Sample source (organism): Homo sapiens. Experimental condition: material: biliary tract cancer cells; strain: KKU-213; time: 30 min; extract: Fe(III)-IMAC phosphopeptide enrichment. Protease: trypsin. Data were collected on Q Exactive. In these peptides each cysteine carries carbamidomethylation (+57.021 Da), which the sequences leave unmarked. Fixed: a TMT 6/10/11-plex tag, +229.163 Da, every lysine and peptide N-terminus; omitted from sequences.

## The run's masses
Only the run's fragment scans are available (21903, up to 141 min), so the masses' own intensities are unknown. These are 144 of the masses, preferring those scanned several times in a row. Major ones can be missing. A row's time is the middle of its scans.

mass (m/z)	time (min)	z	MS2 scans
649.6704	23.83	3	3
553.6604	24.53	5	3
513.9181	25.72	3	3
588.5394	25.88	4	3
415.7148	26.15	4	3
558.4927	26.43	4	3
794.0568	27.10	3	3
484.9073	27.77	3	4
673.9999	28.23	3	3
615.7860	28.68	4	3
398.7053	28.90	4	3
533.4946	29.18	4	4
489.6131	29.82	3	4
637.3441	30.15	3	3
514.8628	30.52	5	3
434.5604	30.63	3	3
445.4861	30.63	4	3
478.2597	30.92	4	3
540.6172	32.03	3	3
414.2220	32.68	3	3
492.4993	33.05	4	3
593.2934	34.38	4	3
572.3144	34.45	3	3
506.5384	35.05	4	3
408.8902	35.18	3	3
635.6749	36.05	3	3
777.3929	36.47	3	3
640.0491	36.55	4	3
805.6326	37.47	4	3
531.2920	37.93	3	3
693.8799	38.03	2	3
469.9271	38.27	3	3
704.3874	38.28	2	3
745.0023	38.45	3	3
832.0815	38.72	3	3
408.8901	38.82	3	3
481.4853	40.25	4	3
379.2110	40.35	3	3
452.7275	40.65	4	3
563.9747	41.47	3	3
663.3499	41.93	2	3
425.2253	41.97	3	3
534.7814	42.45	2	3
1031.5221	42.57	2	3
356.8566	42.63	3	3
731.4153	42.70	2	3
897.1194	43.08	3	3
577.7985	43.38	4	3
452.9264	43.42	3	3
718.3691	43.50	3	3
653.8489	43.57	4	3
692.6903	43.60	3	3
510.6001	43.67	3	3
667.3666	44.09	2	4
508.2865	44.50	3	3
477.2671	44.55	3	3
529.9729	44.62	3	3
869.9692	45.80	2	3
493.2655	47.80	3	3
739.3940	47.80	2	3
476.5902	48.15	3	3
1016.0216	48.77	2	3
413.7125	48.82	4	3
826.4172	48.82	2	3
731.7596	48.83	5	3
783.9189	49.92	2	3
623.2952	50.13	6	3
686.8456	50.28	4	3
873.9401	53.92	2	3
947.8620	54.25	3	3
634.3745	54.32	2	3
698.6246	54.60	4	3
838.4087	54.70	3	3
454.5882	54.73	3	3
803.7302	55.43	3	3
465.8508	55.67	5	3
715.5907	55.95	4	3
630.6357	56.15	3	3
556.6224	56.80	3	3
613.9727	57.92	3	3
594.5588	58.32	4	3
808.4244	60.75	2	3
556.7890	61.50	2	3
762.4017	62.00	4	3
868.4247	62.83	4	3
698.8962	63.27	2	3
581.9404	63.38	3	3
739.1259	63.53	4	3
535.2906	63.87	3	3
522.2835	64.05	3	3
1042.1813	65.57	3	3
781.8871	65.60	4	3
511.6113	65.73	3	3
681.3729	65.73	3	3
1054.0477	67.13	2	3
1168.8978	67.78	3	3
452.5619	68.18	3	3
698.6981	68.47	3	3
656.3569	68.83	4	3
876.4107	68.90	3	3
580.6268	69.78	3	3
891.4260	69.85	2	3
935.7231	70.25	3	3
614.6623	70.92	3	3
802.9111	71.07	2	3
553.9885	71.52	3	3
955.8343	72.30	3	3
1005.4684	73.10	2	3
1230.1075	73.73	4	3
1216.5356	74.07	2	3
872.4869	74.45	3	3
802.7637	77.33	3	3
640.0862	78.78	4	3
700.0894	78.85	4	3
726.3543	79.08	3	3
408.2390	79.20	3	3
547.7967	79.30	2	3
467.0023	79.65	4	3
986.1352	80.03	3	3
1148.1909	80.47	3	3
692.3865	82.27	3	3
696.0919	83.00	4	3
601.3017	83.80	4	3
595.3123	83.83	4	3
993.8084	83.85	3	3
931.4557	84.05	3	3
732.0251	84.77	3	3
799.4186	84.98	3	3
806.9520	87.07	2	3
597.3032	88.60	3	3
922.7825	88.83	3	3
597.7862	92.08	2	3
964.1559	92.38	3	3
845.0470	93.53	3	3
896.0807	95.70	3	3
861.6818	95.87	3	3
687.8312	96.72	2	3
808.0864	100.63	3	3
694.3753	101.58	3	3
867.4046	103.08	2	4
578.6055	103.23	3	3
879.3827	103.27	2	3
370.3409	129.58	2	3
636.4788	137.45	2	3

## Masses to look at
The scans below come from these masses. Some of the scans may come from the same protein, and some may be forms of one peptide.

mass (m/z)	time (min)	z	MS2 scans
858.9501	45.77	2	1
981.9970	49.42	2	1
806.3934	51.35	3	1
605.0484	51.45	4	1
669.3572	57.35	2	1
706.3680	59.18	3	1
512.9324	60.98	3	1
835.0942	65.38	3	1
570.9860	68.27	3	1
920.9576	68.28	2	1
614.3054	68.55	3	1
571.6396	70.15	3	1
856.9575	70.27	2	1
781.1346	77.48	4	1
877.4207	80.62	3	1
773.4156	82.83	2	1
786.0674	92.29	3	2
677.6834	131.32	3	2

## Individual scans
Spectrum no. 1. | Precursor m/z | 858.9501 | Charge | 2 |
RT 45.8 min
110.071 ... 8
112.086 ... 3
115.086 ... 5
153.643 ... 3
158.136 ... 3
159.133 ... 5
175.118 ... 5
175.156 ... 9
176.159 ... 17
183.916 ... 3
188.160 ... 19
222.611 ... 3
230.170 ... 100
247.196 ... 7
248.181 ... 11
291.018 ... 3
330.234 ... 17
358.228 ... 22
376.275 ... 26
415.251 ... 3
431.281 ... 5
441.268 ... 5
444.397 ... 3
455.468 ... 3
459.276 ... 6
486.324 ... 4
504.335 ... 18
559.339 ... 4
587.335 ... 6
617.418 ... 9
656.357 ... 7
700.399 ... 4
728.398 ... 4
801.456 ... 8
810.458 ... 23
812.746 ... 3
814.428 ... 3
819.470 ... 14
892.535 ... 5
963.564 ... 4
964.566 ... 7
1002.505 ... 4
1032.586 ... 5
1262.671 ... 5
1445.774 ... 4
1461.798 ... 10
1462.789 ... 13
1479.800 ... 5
Peak identities:
y1+ +K: 376.28
y2+ +Q: 504.34
y3+ +L: 617.42
y6+ +SST: 892.54
y7+ +A: 963.56
b1+ +Q: 358.23
b2+ +T: 459.28
b3+ +Q: 587.34
y2-H2O+: 486.32
y8-H3PO4+: 1032.59
b2-H2O+: 441.27
b4-H3PO4+: 656.36
b6-H3PO4+: 814.43
b8-H3PO4+: 1002.51
a1+: 330.23
a2+: 431.28
a3+: 559.34
tag ion: 230.17
Possible sequences: {"QTQS[+79.9663]ASSTLQK": "99%"}
Source protein: Mitogen-activated protein kinase kinase kinase kinase 4 (MAP4K4, O95819)

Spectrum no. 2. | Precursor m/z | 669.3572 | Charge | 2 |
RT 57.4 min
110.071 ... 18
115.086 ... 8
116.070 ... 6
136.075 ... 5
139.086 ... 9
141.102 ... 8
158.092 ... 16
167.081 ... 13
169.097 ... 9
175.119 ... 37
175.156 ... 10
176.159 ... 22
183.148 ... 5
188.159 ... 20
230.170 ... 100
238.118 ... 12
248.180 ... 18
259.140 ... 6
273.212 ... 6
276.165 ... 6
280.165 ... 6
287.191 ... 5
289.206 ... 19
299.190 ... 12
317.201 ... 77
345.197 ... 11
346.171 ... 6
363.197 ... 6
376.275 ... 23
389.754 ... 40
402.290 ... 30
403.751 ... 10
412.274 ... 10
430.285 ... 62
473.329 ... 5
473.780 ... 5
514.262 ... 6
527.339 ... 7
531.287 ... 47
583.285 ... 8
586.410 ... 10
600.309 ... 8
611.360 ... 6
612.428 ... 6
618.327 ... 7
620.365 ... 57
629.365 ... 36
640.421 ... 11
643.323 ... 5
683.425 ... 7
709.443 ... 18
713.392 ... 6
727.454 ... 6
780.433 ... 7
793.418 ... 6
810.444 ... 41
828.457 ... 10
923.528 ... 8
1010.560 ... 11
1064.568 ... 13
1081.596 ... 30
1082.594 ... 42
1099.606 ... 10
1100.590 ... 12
Peak identities:
y1+ +R: 175.12
y2+ +T: 276.17
y3+ +S: 363.20
y5+ +PA: 531.29
b1+ +S: 317.20
b2+ +L: 430.29
b3+ +P: 527.34
b4+ +L: 640.42
y1-NH3+: 158.09
y2-NH3+: 259.14
y3-NH3+: 346.17
y5-NH3+: 514.26
y6-H3PO4+: 600.31
y7-H3PO4+: 713.39
y8-H3PO4+: 810.44
y9-H3PO4+: 923.53
b2-H2O+: 412.27
b5-H3PO4+: 709.44
a1+: 289.21
a2+: 402.29
a4+: 612.43
prec-H3PO4++: 620.37
int PA-CO: 141.10
int PA: 169.10
tag ion: 230.17
Possible sequences: {"SLPLS[+79.9663]PASTR": "99%"}
Source protein: Nuclear factor NF-kappa-B p105 subunit (NFKB1, P19838)

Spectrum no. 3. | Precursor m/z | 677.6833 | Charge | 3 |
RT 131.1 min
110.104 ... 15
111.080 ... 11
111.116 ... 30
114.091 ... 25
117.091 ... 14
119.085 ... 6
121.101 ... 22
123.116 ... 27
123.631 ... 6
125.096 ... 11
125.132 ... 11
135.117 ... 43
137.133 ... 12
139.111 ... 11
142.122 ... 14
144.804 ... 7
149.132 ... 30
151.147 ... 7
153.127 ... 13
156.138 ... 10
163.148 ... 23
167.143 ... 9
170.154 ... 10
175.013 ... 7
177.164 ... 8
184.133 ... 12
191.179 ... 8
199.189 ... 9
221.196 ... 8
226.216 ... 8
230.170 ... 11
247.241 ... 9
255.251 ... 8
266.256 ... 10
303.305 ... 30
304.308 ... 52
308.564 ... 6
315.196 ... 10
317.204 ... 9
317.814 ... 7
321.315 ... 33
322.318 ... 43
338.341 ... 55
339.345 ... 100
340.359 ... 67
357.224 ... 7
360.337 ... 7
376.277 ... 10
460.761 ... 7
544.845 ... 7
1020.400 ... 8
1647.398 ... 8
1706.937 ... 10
Peak identities: none
Possible sequences: no peptide assigned

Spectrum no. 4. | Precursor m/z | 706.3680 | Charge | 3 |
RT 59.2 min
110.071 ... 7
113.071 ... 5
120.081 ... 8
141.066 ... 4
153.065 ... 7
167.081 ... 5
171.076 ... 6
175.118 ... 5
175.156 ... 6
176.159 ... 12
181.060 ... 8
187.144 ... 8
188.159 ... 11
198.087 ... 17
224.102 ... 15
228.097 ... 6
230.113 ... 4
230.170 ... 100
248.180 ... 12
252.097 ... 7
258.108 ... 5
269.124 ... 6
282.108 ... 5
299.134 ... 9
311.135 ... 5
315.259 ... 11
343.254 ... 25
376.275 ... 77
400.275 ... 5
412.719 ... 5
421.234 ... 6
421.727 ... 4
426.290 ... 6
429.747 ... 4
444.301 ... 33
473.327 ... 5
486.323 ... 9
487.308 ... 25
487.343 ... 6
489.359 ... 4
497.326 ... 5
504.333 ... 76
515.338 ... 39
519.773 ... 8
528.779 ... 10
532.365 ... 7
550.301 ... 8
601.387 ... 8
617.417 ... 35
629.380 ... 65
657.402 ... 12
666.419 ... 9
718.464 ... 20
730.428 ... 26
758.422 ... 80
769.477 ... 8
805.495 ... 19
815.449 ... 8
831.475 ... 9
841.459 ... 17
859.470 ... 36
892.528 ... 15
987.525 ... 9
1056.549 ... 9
Peak identities:
y1+ +K: 376.28
y2+ +Q: 504.33
y3+ +L: 617.42
y4+ +T: 718.46
y5+ +S: 805.50
y6+ +S: 892.53
b1+ +L: 343.25
b2+ +T: 444.30
b3+ +A: 515.34
b4+ +N: 629.38
b5+ +E: 758.42
b6+ +T: 859.47
b7+ +Q: 987.53
y2-H2O+: 486.32
y2-NH3+: 487.31
b2-H2O+: 426.29
b3-H2O+: 497.33
b6-H2O+: 841.46
b8-H3PO4+: 1056.55
a1+: 315.26
a3+: 487.34
a4+: 601.39
a5+: 730.43
a6+: 831.48
int TQ: 230.11
tag ion: 230.17
Possible sequences: {"LTANETQS[+79.9663]ASSTLQK": "95%"}
Source protein: a variant or close relative of Mitogen-activated protein kinase kinase kinase kinase 4 (MAP4K4, O95819)

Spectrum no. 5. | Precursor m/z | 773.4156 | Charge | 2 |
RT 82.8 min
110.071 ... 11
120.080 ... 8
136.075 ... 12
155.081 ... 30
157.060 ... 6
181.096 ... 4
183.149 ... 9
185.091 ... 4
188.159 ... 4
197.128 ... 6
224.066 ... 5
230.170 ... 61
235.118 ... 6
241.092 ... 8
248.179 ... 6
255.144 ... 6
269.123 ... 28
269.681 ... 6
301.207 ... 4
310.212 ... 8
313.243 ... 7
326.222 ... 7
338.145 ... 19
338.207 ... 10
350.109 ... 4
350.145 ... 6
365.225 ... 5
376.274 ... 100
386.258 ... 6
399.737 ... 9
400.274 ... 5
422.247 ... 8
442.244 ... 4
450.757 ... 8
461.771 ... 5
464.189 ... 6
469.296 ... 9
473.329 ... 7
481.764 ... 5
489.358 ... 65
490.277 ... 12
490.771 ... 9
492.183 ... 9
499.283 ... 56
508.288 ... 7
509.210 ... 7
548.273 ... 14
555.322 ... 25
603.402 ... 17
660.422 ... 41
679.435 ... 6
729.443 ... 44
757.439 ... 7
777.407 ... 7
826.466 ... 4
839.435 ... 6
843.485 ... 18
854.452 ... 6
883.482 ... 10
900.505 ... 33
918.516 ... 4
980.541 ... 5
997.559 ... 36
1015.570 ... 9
Peak identities: none
Possible sequences: not identified

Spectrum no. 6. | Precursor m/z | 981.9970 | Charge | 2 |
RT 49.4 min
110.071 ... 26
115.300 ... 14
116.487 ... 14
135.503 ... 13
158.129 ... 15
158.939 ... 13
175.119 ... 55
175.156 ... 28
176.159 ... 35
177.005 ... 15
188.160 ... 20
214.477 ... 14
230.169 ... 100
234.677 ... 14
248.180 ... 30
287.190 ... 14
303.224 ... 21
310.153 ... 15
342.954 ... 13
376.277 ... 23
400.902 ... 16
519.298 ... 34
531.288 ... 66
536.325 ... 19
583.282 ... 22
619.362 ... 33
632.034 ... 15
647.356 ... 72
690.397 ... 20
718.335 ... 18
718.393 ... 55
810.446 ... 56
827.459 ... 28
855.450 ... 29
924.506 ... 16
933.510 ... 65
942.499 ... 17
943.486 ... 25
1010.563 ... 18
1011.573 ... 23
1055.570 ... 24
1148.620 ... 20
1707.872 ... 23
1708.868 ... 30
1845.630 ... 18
Compared with scan 2, this peptide measures about 625.28 Da heavier. Shared peaks include scan 2's y1+ and y5+. Shifted by that mass: scan 2's b2+ to 1055.57 (b8+ here).
Peak identities:
y1+ +R: 175.12
y5+: 531.29
b3+ +TTS: 519.30
b4+ +Q: 647.36
b5+ +A: 718.39
b6+ +H: 855.45
b8+ +SL: 1055.57
y8-H3PO4+: 810.45
y10-H3PO4+: 1010.56
a1+: 303.22
a4+: 619.36
a5+: 690.40
a6+: 827.46
imm(H): 110.07
tag ion: 230.17
Possible sequences: {"TTSQAHSLPLS[+79.9663]PASTR": "99%"}
Source protein: Nuclear factor NF-kappa-B p105 subunit (NFKB1, P19838)

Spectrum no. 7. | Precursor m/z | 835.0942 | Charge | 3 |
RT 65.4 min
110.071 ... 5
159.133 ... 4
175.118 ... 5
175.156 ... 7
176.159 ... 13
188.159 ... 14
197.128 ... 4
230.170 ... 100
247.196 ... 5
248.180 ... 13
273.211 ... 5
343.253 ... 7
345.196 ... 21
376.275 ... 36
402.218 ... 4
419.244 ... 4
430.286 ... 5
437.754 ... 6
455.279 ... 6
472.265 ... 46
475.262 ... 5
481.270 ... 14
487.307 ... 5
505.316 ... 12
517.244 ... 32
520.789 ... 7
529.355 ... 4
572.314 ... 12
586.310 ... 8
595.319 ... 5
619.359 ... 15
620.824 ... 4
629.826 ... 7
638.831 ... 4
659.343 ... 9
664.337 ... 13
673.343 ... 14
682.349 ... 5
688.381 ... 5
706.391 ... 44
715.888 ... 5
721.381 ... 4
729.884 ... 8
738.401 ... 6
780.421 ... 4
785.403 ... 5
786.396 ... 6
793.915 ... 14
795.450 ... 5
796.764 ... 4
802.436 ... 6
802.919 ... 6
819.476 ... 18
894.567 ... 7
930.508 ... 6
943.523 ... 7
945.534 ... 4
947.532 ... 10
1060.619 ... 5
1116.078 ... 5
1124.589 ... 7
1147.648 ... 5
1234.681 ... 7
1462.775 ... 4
Peak identities:
y1+ +K: 376.28
y2+ +E: 505.32
y3+ +N: 619.36
y4+ +S: 706.39
y5+ +I: 819.48
y6+ +Q: 947.53
y7+ +L: 1060.62
y8+ +S: 1147.65
y9+ +S: 1234.68
y11+ +PM: 1462.78
b1+ +D: 345.20
b2+ +G: 402.22
b3+ +D: 517.24
b4++ +K: 437.75
y2-H2O+: 487.31
y4-H2O+: 688.38
y6-NH3+: 930.51
b5-H3PO4+: 943.52
b5-H3PO4++: 472.27
b6-H3PO4++: 520.79
b7-H3PO4++: 586.31
b8-H3PO4++: 629.83
b9-H3PO4++: 673.34
b10-H3PO4++: 729.88
b11-H3PO4++: 793.92
prec-H3PO4+++: 802.44
tag ion: 230.17
Possible sequences: {"DGDKS[+79.9663]PMSSLQISNEK": "99%"}
Source protein: Death domain-associated protein 6 (DAXX, Q9UER7)

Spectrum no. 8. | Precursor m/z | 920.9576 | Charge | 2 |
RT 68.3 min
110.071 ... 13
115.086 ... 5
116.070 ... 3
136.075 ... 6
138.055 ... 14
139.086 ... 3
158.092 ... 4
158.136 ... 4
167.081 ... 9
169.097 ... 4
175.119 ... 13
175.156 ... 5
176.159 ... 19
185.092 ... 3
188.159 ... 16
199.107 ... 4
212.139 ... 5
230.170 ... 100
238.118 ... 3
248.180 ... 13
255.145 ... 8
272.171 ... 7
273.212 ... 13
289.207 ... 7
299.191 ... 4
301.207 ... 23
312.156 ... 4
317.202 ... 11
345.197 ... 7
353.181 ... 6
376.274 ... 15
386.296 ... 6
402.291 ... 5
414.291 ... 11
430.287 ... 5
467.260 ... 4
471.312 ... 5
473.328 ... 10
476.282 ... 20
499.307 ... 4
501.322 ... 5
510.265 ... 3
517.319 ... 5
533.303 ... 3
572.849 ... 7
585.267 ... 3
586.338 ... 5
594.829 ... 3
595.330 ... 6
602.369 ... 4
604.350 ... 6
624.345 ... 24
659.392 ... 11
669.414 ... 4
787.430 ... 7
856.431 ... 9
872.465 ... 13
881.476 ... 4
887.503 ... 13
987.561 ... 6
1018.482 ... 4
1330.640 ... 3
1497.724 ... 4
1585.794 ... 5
Peak identities:
y1+ +R: 175.12
y2+ +P: 272.17
y6+: 624.35
b1+ +A: 301.21
b2+ +L: 414.29
b3+ +S: 501.32
b4+ +T: 602.37
b5+ +G: 659.39
b7+ +LD: 887.50
y1-NH3+: 158.09
y2-NH3+: 255.15
y5-NH3+: 510.27
y8-H3PO4+: 856.43
a1+: 273.21
a2+: 386.30
a3+: 473.33
int PPSA: 353.18
imm(Y): 136.08
tag ion: 230.17
Possible sequences: {"ALSTGLDYS[+79.9663]PPSAPR": "99%"}
Source protein: Ataxin-1 (ATXN1, P54253)

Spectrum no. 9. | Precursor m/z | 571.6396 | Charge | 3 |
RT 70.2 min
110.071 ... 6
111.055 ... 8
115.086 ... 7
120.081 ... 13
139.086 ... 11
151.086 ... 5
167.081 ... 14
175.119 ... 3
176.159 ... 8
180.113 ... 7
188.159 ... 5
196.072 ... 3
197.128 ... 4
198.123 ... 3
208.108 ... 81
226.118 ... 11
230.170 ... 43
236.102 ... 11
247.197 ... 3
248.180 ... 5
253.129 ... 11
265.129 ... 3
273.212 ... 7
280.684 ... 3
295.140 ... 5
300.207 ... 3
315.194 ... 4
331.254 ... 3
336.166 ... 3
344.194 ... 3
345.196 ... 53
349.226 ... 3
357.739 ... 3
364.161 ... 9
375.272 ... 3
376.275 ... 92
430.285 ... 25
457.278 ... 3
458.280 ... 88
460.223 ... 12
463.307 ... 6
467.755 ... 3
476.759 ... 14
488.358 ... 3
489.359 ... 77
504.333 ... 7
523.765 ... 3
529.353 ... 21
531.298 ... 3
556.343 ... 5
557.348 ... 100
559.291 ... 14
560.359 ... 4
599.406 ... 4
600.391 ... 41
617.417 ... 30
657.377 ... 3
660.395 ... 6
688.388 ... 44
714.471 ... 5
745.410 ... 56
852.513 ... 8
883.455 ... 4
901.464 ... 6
Peak identities:
y1+ +K: 376.28
y2+ +L: 489.36
y3+ +Q: 617.42
y4+ +P: 714.47
y4++: 357.74
b1+ +D: 345.20
b2+ +L: 458.28
b3+ +V: 557.35
b4+ +M: 688.39
b5+ +G: 745.41
y3-H2O+: 599.41
y3-NH3+: 600.39
y4-NH3++: 349.23
b7-H3PO4+: 901.46
a2+: 430.29
a3+: 529.35
a4+: 660.40
int PQ-CO: 198.12
int PQ: 226.12
tag ion: 230.17
Possible sequences: {"DLVMGSS[+79.9663]PQLK": "75%", "DLVMGS[+79.9663]SPQLK": "25%"}
The site of the modification is ambiguous.
Source protein: Ankyrin repeat domain-containing protein SOWAHC (SOWAHC, Q53LP3)

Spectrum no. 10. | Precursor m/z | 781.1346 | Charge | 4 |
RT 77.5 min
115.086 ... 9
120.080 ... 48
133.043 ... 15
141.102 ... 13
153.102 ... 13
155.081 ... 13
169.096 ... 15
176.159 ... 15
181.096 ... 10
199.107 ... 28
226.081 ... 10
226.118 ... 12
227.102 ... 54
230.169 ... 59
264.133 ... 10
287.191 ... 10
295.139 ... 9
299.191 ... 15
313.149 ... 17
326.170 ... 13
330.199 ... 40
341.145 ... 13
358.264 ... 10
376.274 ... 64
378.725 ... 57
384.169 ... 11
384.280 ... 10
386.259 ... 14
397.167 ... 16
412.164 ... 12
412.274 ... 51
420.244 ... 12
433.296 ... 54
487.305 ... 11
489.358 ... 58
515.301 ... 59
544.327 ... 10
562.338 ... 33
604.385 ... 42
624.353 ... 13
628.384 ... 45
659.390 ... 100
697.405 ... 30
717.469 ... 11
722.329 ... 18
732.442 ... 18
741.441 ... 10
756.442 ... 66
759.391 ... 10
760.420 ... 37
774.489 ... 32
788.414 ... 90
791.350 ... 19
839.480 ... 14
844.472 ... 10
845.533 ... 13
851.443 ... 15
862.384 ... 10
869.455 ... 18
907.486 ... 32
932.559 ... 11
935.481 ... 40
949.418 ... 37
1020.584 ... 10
Peak identities:
y1+ +K: 376.27
y2+ +L: 489.36
y3+ +D: 604.39
y4+ +L: 717.47
y5+ +G: 774.49
y6+ +A: 845.53
y7+ +S: 932.56
y13++: 759.39
b1+ +S[+79.9663]: 397.17
b4+ +LPD: 722.33
y1-H2O+: 358.26
b2-H3PO4+: 412.27
b4-H3PO4+: 624.35
b5-H2O+: 791.35
b6-H2O+: 862.38
b7-H3PO4+: 869.46
b7-H2O+: 949.42
int PAG: 226.12
int SPAG: 313.15
int LPD: 326.17
int PGPC: 412.16
imm(C(cam)): 133.04
tag ion: 230.17
Possible sequences: {"S[+79.9663]LPDSASPAGSPEVPGPCSSSAGLDLK": "90%"}
Source protein: Ubiquitin carboxyl-terminal hydrolase MINDY-2 (MINDY2, Q8NBR6)

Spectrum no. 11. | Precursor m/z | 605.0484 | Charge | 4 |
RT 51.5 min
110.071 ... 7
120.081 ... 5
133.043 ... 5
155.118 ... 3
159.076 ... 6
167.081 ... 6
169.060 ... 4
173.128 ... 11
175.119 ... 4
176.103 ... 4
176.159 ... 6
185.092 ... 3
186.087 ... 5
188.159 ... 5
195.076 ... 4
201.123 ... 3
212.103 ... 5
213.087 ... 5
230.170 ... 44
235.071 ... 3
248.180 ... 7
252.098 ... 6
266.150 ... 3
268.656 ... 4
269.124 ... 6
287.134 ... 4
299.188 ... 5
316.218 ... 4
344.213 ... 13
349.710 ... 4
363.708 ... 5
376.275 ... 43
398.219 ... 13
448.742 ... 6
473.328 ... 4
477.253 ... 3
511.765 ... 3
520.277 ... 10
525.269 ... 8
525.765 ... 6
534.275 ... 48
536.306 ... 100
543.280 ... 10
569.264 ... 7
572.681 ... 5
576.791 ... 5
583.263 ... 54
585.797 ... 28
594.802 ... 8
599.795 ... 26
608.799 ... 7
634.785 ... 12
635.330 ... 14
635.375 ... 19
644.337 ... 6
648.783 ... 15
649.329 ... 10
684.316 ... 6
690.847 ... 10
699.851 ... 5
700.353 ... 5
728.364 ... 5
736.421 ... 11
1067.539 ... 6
Peak identities:
y1+ +K: 376.28
y2+ +C: 536.31
y2++: 268.66
y3+ +V: 635.38
y4+ +T: 736.42
b1+ +N: 344.21
b3++ +PR: 299.19
b4++ +E: 363.71
b8++: 583.26
b9++ +M: 648.78
b5-H3PO4++: 398.22
b6-H3PO4++: 448.74
b7-H3PO4++: 477.25
b8-H3PO4+: 1067.54
b8-H3PO4++: 534.28
b9-H3PO4++: 599.80
b10-H3PO4++: 649.33
b11-H3PO4++: 699.85
b12-H3PO4++: 728.36
a1+: 316.22
int TG: 159.08
int VT-CO: 173.13
int GQ: 186.09
int VT: 201.12
int TGQ-H2O: 269.12
int TGQ: 287.13
imm(C(cam)): 133.04
tag ion: 230.17
b11-H3PO4++ M+1: 700.35
Possible sequences: {"NPRES[+79.9663]TGNMVTGQTVCK": "95%"}
Source protein: Condensin complex subunit 1 (NCAPD2, Q15021)

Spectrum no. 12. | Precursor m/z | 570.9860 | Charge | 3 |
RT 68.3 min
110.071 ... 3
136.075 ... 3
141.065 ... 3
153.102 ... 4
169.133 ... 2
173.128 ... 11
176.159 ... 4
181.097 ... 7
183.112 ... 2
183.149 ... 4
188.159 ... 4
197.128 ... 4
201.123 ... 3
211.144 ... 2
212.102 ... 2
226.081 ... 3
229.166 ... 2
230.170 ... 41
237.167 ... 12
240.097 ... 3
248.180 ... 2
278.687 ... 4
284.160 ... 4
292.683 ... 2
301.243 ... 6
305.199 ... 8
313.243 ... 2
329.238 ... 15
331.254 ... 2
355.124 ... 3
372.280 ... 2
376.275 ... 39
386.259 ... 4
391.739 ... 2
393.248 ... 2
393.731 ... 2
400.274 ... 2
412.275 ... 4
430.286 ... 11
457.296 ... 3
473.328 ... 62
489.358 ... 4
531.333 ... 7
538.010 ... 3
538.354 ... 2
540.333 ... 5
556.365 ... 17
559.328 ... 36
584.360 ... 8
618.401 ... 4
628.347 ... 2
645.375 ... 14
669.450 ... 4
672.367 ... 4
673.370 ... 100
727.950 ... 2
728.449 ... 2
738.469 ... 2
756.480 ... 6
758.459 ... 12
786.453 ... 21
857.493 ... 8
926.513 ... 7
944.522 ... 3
Peak identities:
y1+ +K: 376.28
y2+ +P: 473.33
y2++: 237.17
b1+ +V: 329.24
b2+ +T: 430.29
b3+ +E: 559.33
b4+ +N: 673.37
b5+ +L: 786.45
b6+ +A: 857.49
b7+ +S: 944.52
y3-H3PO4+: 556.37
y3-H3PO4++: 278.69
y4-H3PO4+: 669.45
y5-H3PO4+: 756.48
b2-H2O+: 412.28
b7-H2O+: 926.51
a1+: 301.24
a3+: 531.33
a4+: 645.38
a5+: 758.46
int SL-CO: 173.13
int SL-H2O: 183.11
int SL: 201.12
tag ion: 230.17
Possible sequences: {"VTENLASLT[+79.9663]PK": "99%"}
Source protein: Splicing factor ESS-2 homolog (ESS2, Q96DF8)

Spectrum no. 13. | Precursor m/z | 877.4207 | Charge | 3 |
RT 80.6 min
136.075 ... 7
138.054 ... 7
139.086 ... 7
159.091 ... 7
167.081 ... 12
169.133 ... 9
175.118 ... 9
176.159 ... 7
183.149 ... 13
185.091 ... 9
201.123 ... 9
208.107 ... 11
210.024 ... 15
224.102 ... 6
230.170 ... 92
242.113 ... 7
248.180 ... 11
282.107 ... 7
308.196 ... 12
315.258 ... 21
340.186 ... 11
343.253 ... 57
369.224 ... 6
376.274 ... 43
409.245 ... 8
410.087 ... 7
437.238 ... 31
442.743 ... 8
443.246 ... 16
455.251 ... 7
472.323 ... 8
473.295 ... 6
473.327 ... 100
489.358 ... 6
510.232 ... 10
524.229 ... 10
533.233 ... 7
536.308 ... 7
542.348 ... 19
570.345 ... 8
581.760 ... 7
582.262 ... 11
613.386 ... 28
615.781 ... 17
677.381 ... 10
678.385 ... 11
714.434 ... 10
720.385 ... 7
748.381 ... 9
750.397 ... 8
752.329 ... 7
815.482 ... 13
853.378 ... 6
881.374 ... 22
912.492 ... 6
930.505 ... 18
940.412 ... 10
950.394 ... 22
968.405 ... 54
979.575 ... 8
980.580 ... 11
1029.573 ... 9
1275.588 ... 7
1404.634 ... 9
Peak identities: none
Possible sequences: unassigned

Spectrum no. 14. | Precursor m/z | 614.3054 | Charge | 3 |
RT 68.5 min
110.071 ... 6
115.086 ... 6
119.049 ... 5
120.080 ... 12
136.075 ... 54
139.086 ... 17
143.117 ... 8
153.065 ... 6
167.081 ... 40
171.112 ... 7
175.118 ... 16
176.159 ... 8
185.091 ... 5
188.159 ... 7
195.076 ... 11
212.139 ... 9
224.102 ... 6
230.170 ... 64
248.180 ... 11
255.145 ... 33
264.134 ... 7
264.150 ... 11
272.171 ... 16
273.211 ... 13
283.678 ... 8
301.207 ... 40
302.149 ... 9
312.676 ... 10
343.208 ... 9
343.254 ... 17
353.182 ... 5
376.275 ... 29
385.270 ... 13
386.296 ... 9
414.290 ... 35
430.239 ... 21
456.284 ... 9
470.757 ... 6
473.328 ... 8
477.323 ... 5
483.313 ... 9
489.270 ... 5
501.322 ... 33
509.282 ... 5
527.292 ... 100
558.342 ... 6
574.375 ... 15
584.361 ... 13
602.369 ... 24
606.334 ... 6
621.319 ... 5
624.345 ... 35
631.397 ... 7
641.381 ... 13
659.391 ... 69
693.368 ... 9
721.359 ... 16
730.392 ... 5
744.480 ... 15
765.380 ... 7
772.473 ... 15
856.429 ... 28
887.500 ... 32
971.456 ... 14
The same neutral mass as scan 8, at another charge and at about the same time. The peaks in common include that scan's b2+, b3+, b4+, b5+, b7+, y1+, y2+ and y6+.
Peak identities:
y1+ +R: 175.12
y2+ +P: 272.17
y3+ +A: 343.21
y4+ +S: 430.24
y5+ +P: 527.29
y5++: 264.15
y6+ +P: 624.35
y6++: 312.68
b1+ +A: 301.21
b2+ +L: 414.29
b3+ +S: 501.32
b4+ +T: 602.37
b5+ +G: 659.39
b6+ +L: 772.47
b7+ +D: 887.50
y2-NH3+: 255.15
y5-H2O+: 509.28
y6-H2O+: 606.33
y7-H3PO4+: 693.37
y8-H3PO4+: 856.43
y9-H3PO4+: 971.46
b3-H2O+: 483.31
b4-H2O+: 584.36
b5-H2O+: 641.38
a1+: 273.21
a2+: 386.30
a3+: 473.33
a4+: 574.38
a5+: 631.40
a6+: 744.48
int GL-CO: 143.12
int PS-H2O: 167.08
int GL: 171.11
int PS: 185.09
int PPSA: 353.18
imm(Y): 136.08
tag ion: 230.17
Possible sequences: {"ALSTGLDYS[+79.9663]PPSAPR": "99%"}
Source protein: Ataxin-1 (ATXN1, P54253)

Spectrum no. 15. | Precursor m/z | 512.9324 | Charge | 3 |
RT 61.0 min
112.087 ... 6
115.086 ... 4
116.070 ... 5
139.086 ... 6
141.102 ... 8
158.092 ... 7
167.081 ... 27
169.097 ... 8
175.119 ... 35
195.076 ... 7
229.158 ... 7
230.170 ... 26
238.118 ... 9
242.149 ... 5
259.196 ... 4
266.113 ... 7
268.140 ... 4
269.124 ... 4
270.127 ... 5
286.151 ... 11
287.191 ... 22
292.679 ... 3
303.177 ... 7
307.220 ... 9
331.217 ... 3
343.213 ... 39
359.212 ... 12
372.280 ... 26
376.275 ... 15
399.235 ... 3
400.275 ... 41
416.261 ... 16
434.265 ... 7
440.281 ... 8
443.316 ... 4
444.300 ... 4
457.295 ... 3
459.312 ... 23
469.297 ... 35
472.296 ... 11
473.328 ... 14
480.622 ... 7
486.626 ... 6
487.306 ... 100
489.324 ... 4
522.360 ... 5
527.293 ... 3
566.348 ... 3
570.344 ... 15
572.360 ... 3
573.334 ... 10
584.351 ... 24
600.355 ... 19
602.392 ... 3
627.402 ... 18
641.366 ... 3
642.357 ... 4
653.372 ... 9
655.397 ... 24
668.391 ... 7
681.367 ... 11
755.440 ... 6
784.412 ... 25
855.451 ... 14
Peak identities:
y1+ +R: 175.12
y2+ +Q: 303.18
y3+ +L: 416.26
y5++ +PA: 292.68
b1+ +G: 287.19
b2+ +L: 400.28
b3+ +S: 487.31
b5+ +PA: 655.40
y1-NH3+: 158.09
y2-NH3+: 286.15
y3-NH3+: 399.24
y6-H3PO4+: 653.37
y7-H3PO4+: 784.41
b3-H2O+: 469.30
b4-H2O+: 566.35
b7-H3PO4+: 855.45
a1+: 259.20
a2+: 372.28
a3+: 459.31
a5+: 627.40
int PA-CO: 141.10
int PA: 169.10
int LQ: 242.15
imm(R-NH3): 112.09
tag ion: 230.17
Possible sequences: {"GLSPAMS[+79.9663]PALQR": "95%"}
Source protein: Splicing factor ESS-2 homolog (ESS2, Q96DF8)

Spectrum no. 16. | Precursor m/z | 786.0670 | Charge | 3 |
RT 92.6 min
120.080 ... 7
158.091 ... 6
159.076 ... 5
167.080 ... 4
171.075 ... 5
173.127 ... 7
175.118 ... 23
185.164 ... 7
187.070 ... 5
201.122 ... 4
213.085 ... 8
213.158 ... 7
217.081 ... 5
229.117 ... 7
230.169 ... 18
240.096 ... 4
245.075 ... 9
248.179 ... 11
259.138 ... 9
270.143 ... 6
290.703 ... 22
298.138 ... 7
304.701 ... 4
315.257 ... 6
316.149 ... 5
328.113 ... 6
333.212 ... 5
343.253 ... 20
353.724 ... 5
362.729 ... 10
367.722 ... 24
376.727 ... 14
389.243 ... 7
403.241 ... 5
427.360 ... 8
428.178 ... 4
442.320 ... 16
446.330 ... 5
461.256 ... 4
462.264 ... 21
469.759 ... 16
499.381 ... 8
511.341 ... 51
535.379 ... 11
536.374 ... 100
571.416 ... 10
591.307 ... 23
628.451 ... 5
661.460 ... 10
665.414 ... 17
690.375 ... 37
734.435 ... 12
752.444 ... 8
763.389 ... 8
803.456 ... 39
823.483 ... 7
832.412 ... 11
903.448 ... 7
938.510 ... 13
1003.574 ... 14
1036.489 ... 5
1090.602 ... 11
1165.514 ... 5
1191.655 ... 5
Peak identities: none
Possible sequences: unknown

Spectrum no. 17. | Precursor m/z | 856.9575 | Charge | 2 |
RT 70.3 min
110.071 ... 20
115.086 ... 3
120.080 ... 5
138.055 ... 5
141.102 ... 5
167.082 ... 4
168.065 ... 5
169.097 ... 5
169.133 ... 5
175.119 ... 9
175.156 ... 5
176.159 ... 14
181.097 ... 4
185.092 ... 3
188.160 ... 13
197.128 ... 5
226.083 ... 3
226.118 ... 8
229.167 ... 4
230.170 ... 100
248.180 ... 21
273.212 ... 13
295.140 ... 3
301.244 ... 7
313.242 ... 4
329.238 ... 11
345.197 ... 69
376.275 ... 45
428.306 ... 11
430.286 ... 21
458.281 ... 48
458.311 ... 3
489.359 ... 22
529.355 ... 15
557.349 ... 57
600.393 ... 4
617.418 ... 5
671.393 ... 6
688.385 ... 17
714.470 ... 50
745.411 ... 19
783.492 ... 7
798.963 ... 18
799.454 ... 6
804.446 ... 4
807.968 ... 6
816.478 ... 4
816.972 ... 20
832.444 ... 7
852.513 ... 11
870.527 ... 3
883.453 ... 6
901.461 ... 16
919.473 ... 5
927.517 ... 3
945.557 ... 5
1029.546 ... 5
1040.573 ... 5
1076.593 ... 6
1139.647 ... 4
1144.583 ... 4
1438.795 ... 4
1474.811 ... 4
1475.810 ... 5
Peak identities:
y1+ +K: 376.28
y2+ +L: 489.36
y3+ +Q: 617.42
y4+ +P: 714.47
b1+ +D: 345.20
b2+ +L: 458.28
b3+ +V: 557.35
b4+ +M: 688.39
b5+ +G: 745.41
b6+ +S: 832.44
y3-NH3+: 600.39
y5-H3PO4+: 783.49
y6-H3PO4+: 870.53
b7-H3PO4+: 901.46
a2+: 430.29
a3+: 529.36
a6+: 804.45
prec-H3PO4++: 807.97
int PQ: 226.12
tag ion: 230.17
Possible sequences: {"DLVMGSS[+79.9663]PQLK": "99%"}
Source protein: Ankyrin repeat domain-containing protein SOWAHC (SOWAHC, Q53LP3)

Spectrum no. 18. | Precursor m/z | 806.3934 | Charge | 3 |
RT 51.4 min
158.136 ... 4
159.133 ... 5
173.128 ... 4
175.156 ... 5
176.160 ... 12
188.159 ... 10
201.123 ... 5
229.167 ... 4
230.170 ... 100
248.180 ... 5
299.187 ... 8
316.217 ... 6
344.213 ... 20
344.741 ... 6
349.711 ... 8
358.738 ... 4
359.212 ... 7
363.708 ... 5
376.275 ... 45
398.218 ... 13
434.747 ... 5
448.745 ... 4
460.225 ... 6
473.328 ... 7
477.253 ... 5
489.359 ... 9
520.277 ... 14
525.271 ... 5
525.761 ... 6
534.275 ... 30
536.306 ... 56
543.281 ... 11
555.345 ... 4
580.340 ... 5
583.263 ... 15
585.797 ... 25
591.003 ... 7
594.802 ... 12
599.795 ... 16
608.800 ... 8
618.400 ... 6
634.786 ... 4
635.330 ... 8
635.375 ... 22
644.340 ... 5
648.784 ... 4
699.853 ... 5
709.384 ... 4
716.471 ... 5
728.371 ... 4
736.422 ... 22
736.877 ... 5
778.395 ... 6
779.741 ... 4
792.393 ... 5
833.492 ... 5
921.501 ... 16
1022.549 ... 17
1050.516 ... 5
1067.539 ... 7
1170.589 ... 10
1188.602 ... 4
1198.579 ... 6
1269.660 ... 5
Same neutral mass as scan 11, in a different charge state and at about the same time. The peaks in common include that scan's b3++, b4++, b8++, b9++, y1+, y2+, y3+ and y4+.
Peak identities:
y1+ +K: 376.28
y2+ +C: 536.31
y3+ +V: 635.38
y4+ +T: 736.42
y6+ +GQ: 921.50
y7+ +T: 1022.55
b1+ +N: 344.21
b3++ +PR: 299.19
b4++ +E: 363.71
b8++: 583.26
b9++ +M: 648.78
b3-NH3+: 580.34
b4-NH3+: 709.38
b5-H3PO4++: 398.22
b6-H3PO4++: 448.75
b7-H3PO4++: 477.25
b8-H3PO4+: 1067.54
b8-H3PO4++: 534.28
b9-H3PO4+: 1198.58
b9-H3PO4++: 599.80
b11-H3PO4++: 699.85
b12-H3PO4++: 728.37
b13-H3PO4++: 792.39
a1+: 316.22
int VT-CO: 173.13
int VT: 201.12
tag ion: 230.17
Possible sequences: {"NPRES[+79.9663]TGNMVTGQTVCK": "95%"}
Source protein: Condensin complex subunit 1 (NCAPD2, Q15021)

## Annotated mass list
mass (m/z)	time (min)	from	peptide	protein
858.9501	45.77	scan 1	QTQS[+79.9663]ASSTLQK	MAP4K4
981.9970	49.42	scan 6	TTSQAHSLPLS[+79.9663]PASTR	NFKB1
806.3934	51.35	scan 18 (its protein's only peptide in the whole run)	NPRES[+79.9663]TGNMVTGQTVCK	NCAPD2 (rests on one peptide)
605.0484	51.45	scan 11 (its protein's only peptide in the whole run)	NPRES[+79.9663]TGNMVTGQTVCK	NCAPD2 (rests on one peptide)
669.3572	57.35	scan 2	SLPLS[+79.9663]PASTR	NFKB1
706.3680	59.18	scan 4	LTANETQS[+79.9663]ASSTLQK	a variant or close relative of MAP4K4
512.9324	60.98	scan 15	GLSPAMS[+79.9663]PALQR	ESS2
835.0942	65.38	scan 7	DGDKS[+79.9663]PMSSLQISNEK	DAXX
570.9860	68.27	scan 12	VTENLASLT[+79.9663]PK	ESS2
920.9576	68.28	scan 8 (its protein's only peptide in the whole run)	ALSTGLDYS[+79.9663]PPSAPR	ATXN1 (rests on one peptide)
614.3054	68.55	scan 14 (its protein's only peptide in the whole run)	ALSTGLDYS[+79.9663]PPSAPR	ATXN1 (rests on one peptide)
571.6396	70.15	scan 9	DLVMGSS[+79.9663]PQLK (site uncertain)	SOWAHC
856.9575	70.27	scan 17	DLVMGSS[+79.9663]PQLK	SOWAHC
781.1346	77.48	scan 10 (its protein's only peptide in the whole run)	S[+79.9663]LPDSASPAGSPEVPGPCSSSAGLDLK	MINDY2 (rests on one peptide)
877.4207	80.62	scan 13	unknown	-
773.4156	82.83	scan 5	unknown	-
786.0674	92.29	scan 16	unknown	-
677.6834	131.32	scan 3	unknown	-

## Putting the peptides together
- Scans 1 and 4: 2 peptides of Mitogen-activated protein kinase kinase kinase kinase 4 (MAP4K4, O95819) or of its close relatives.
- Scans 2 and 6: 2 peptides of Nuclear factor NF-kappa-B p105 subunit (NFKB1, P19838). These scans cover residues 897-912 of its 968 residues.
- Scans 12 and 15: 2 peptides of Splicing factor ESS-2 homolog (ESS2, Q96DF8). These scans cover residues 378-400 of its 476 residues.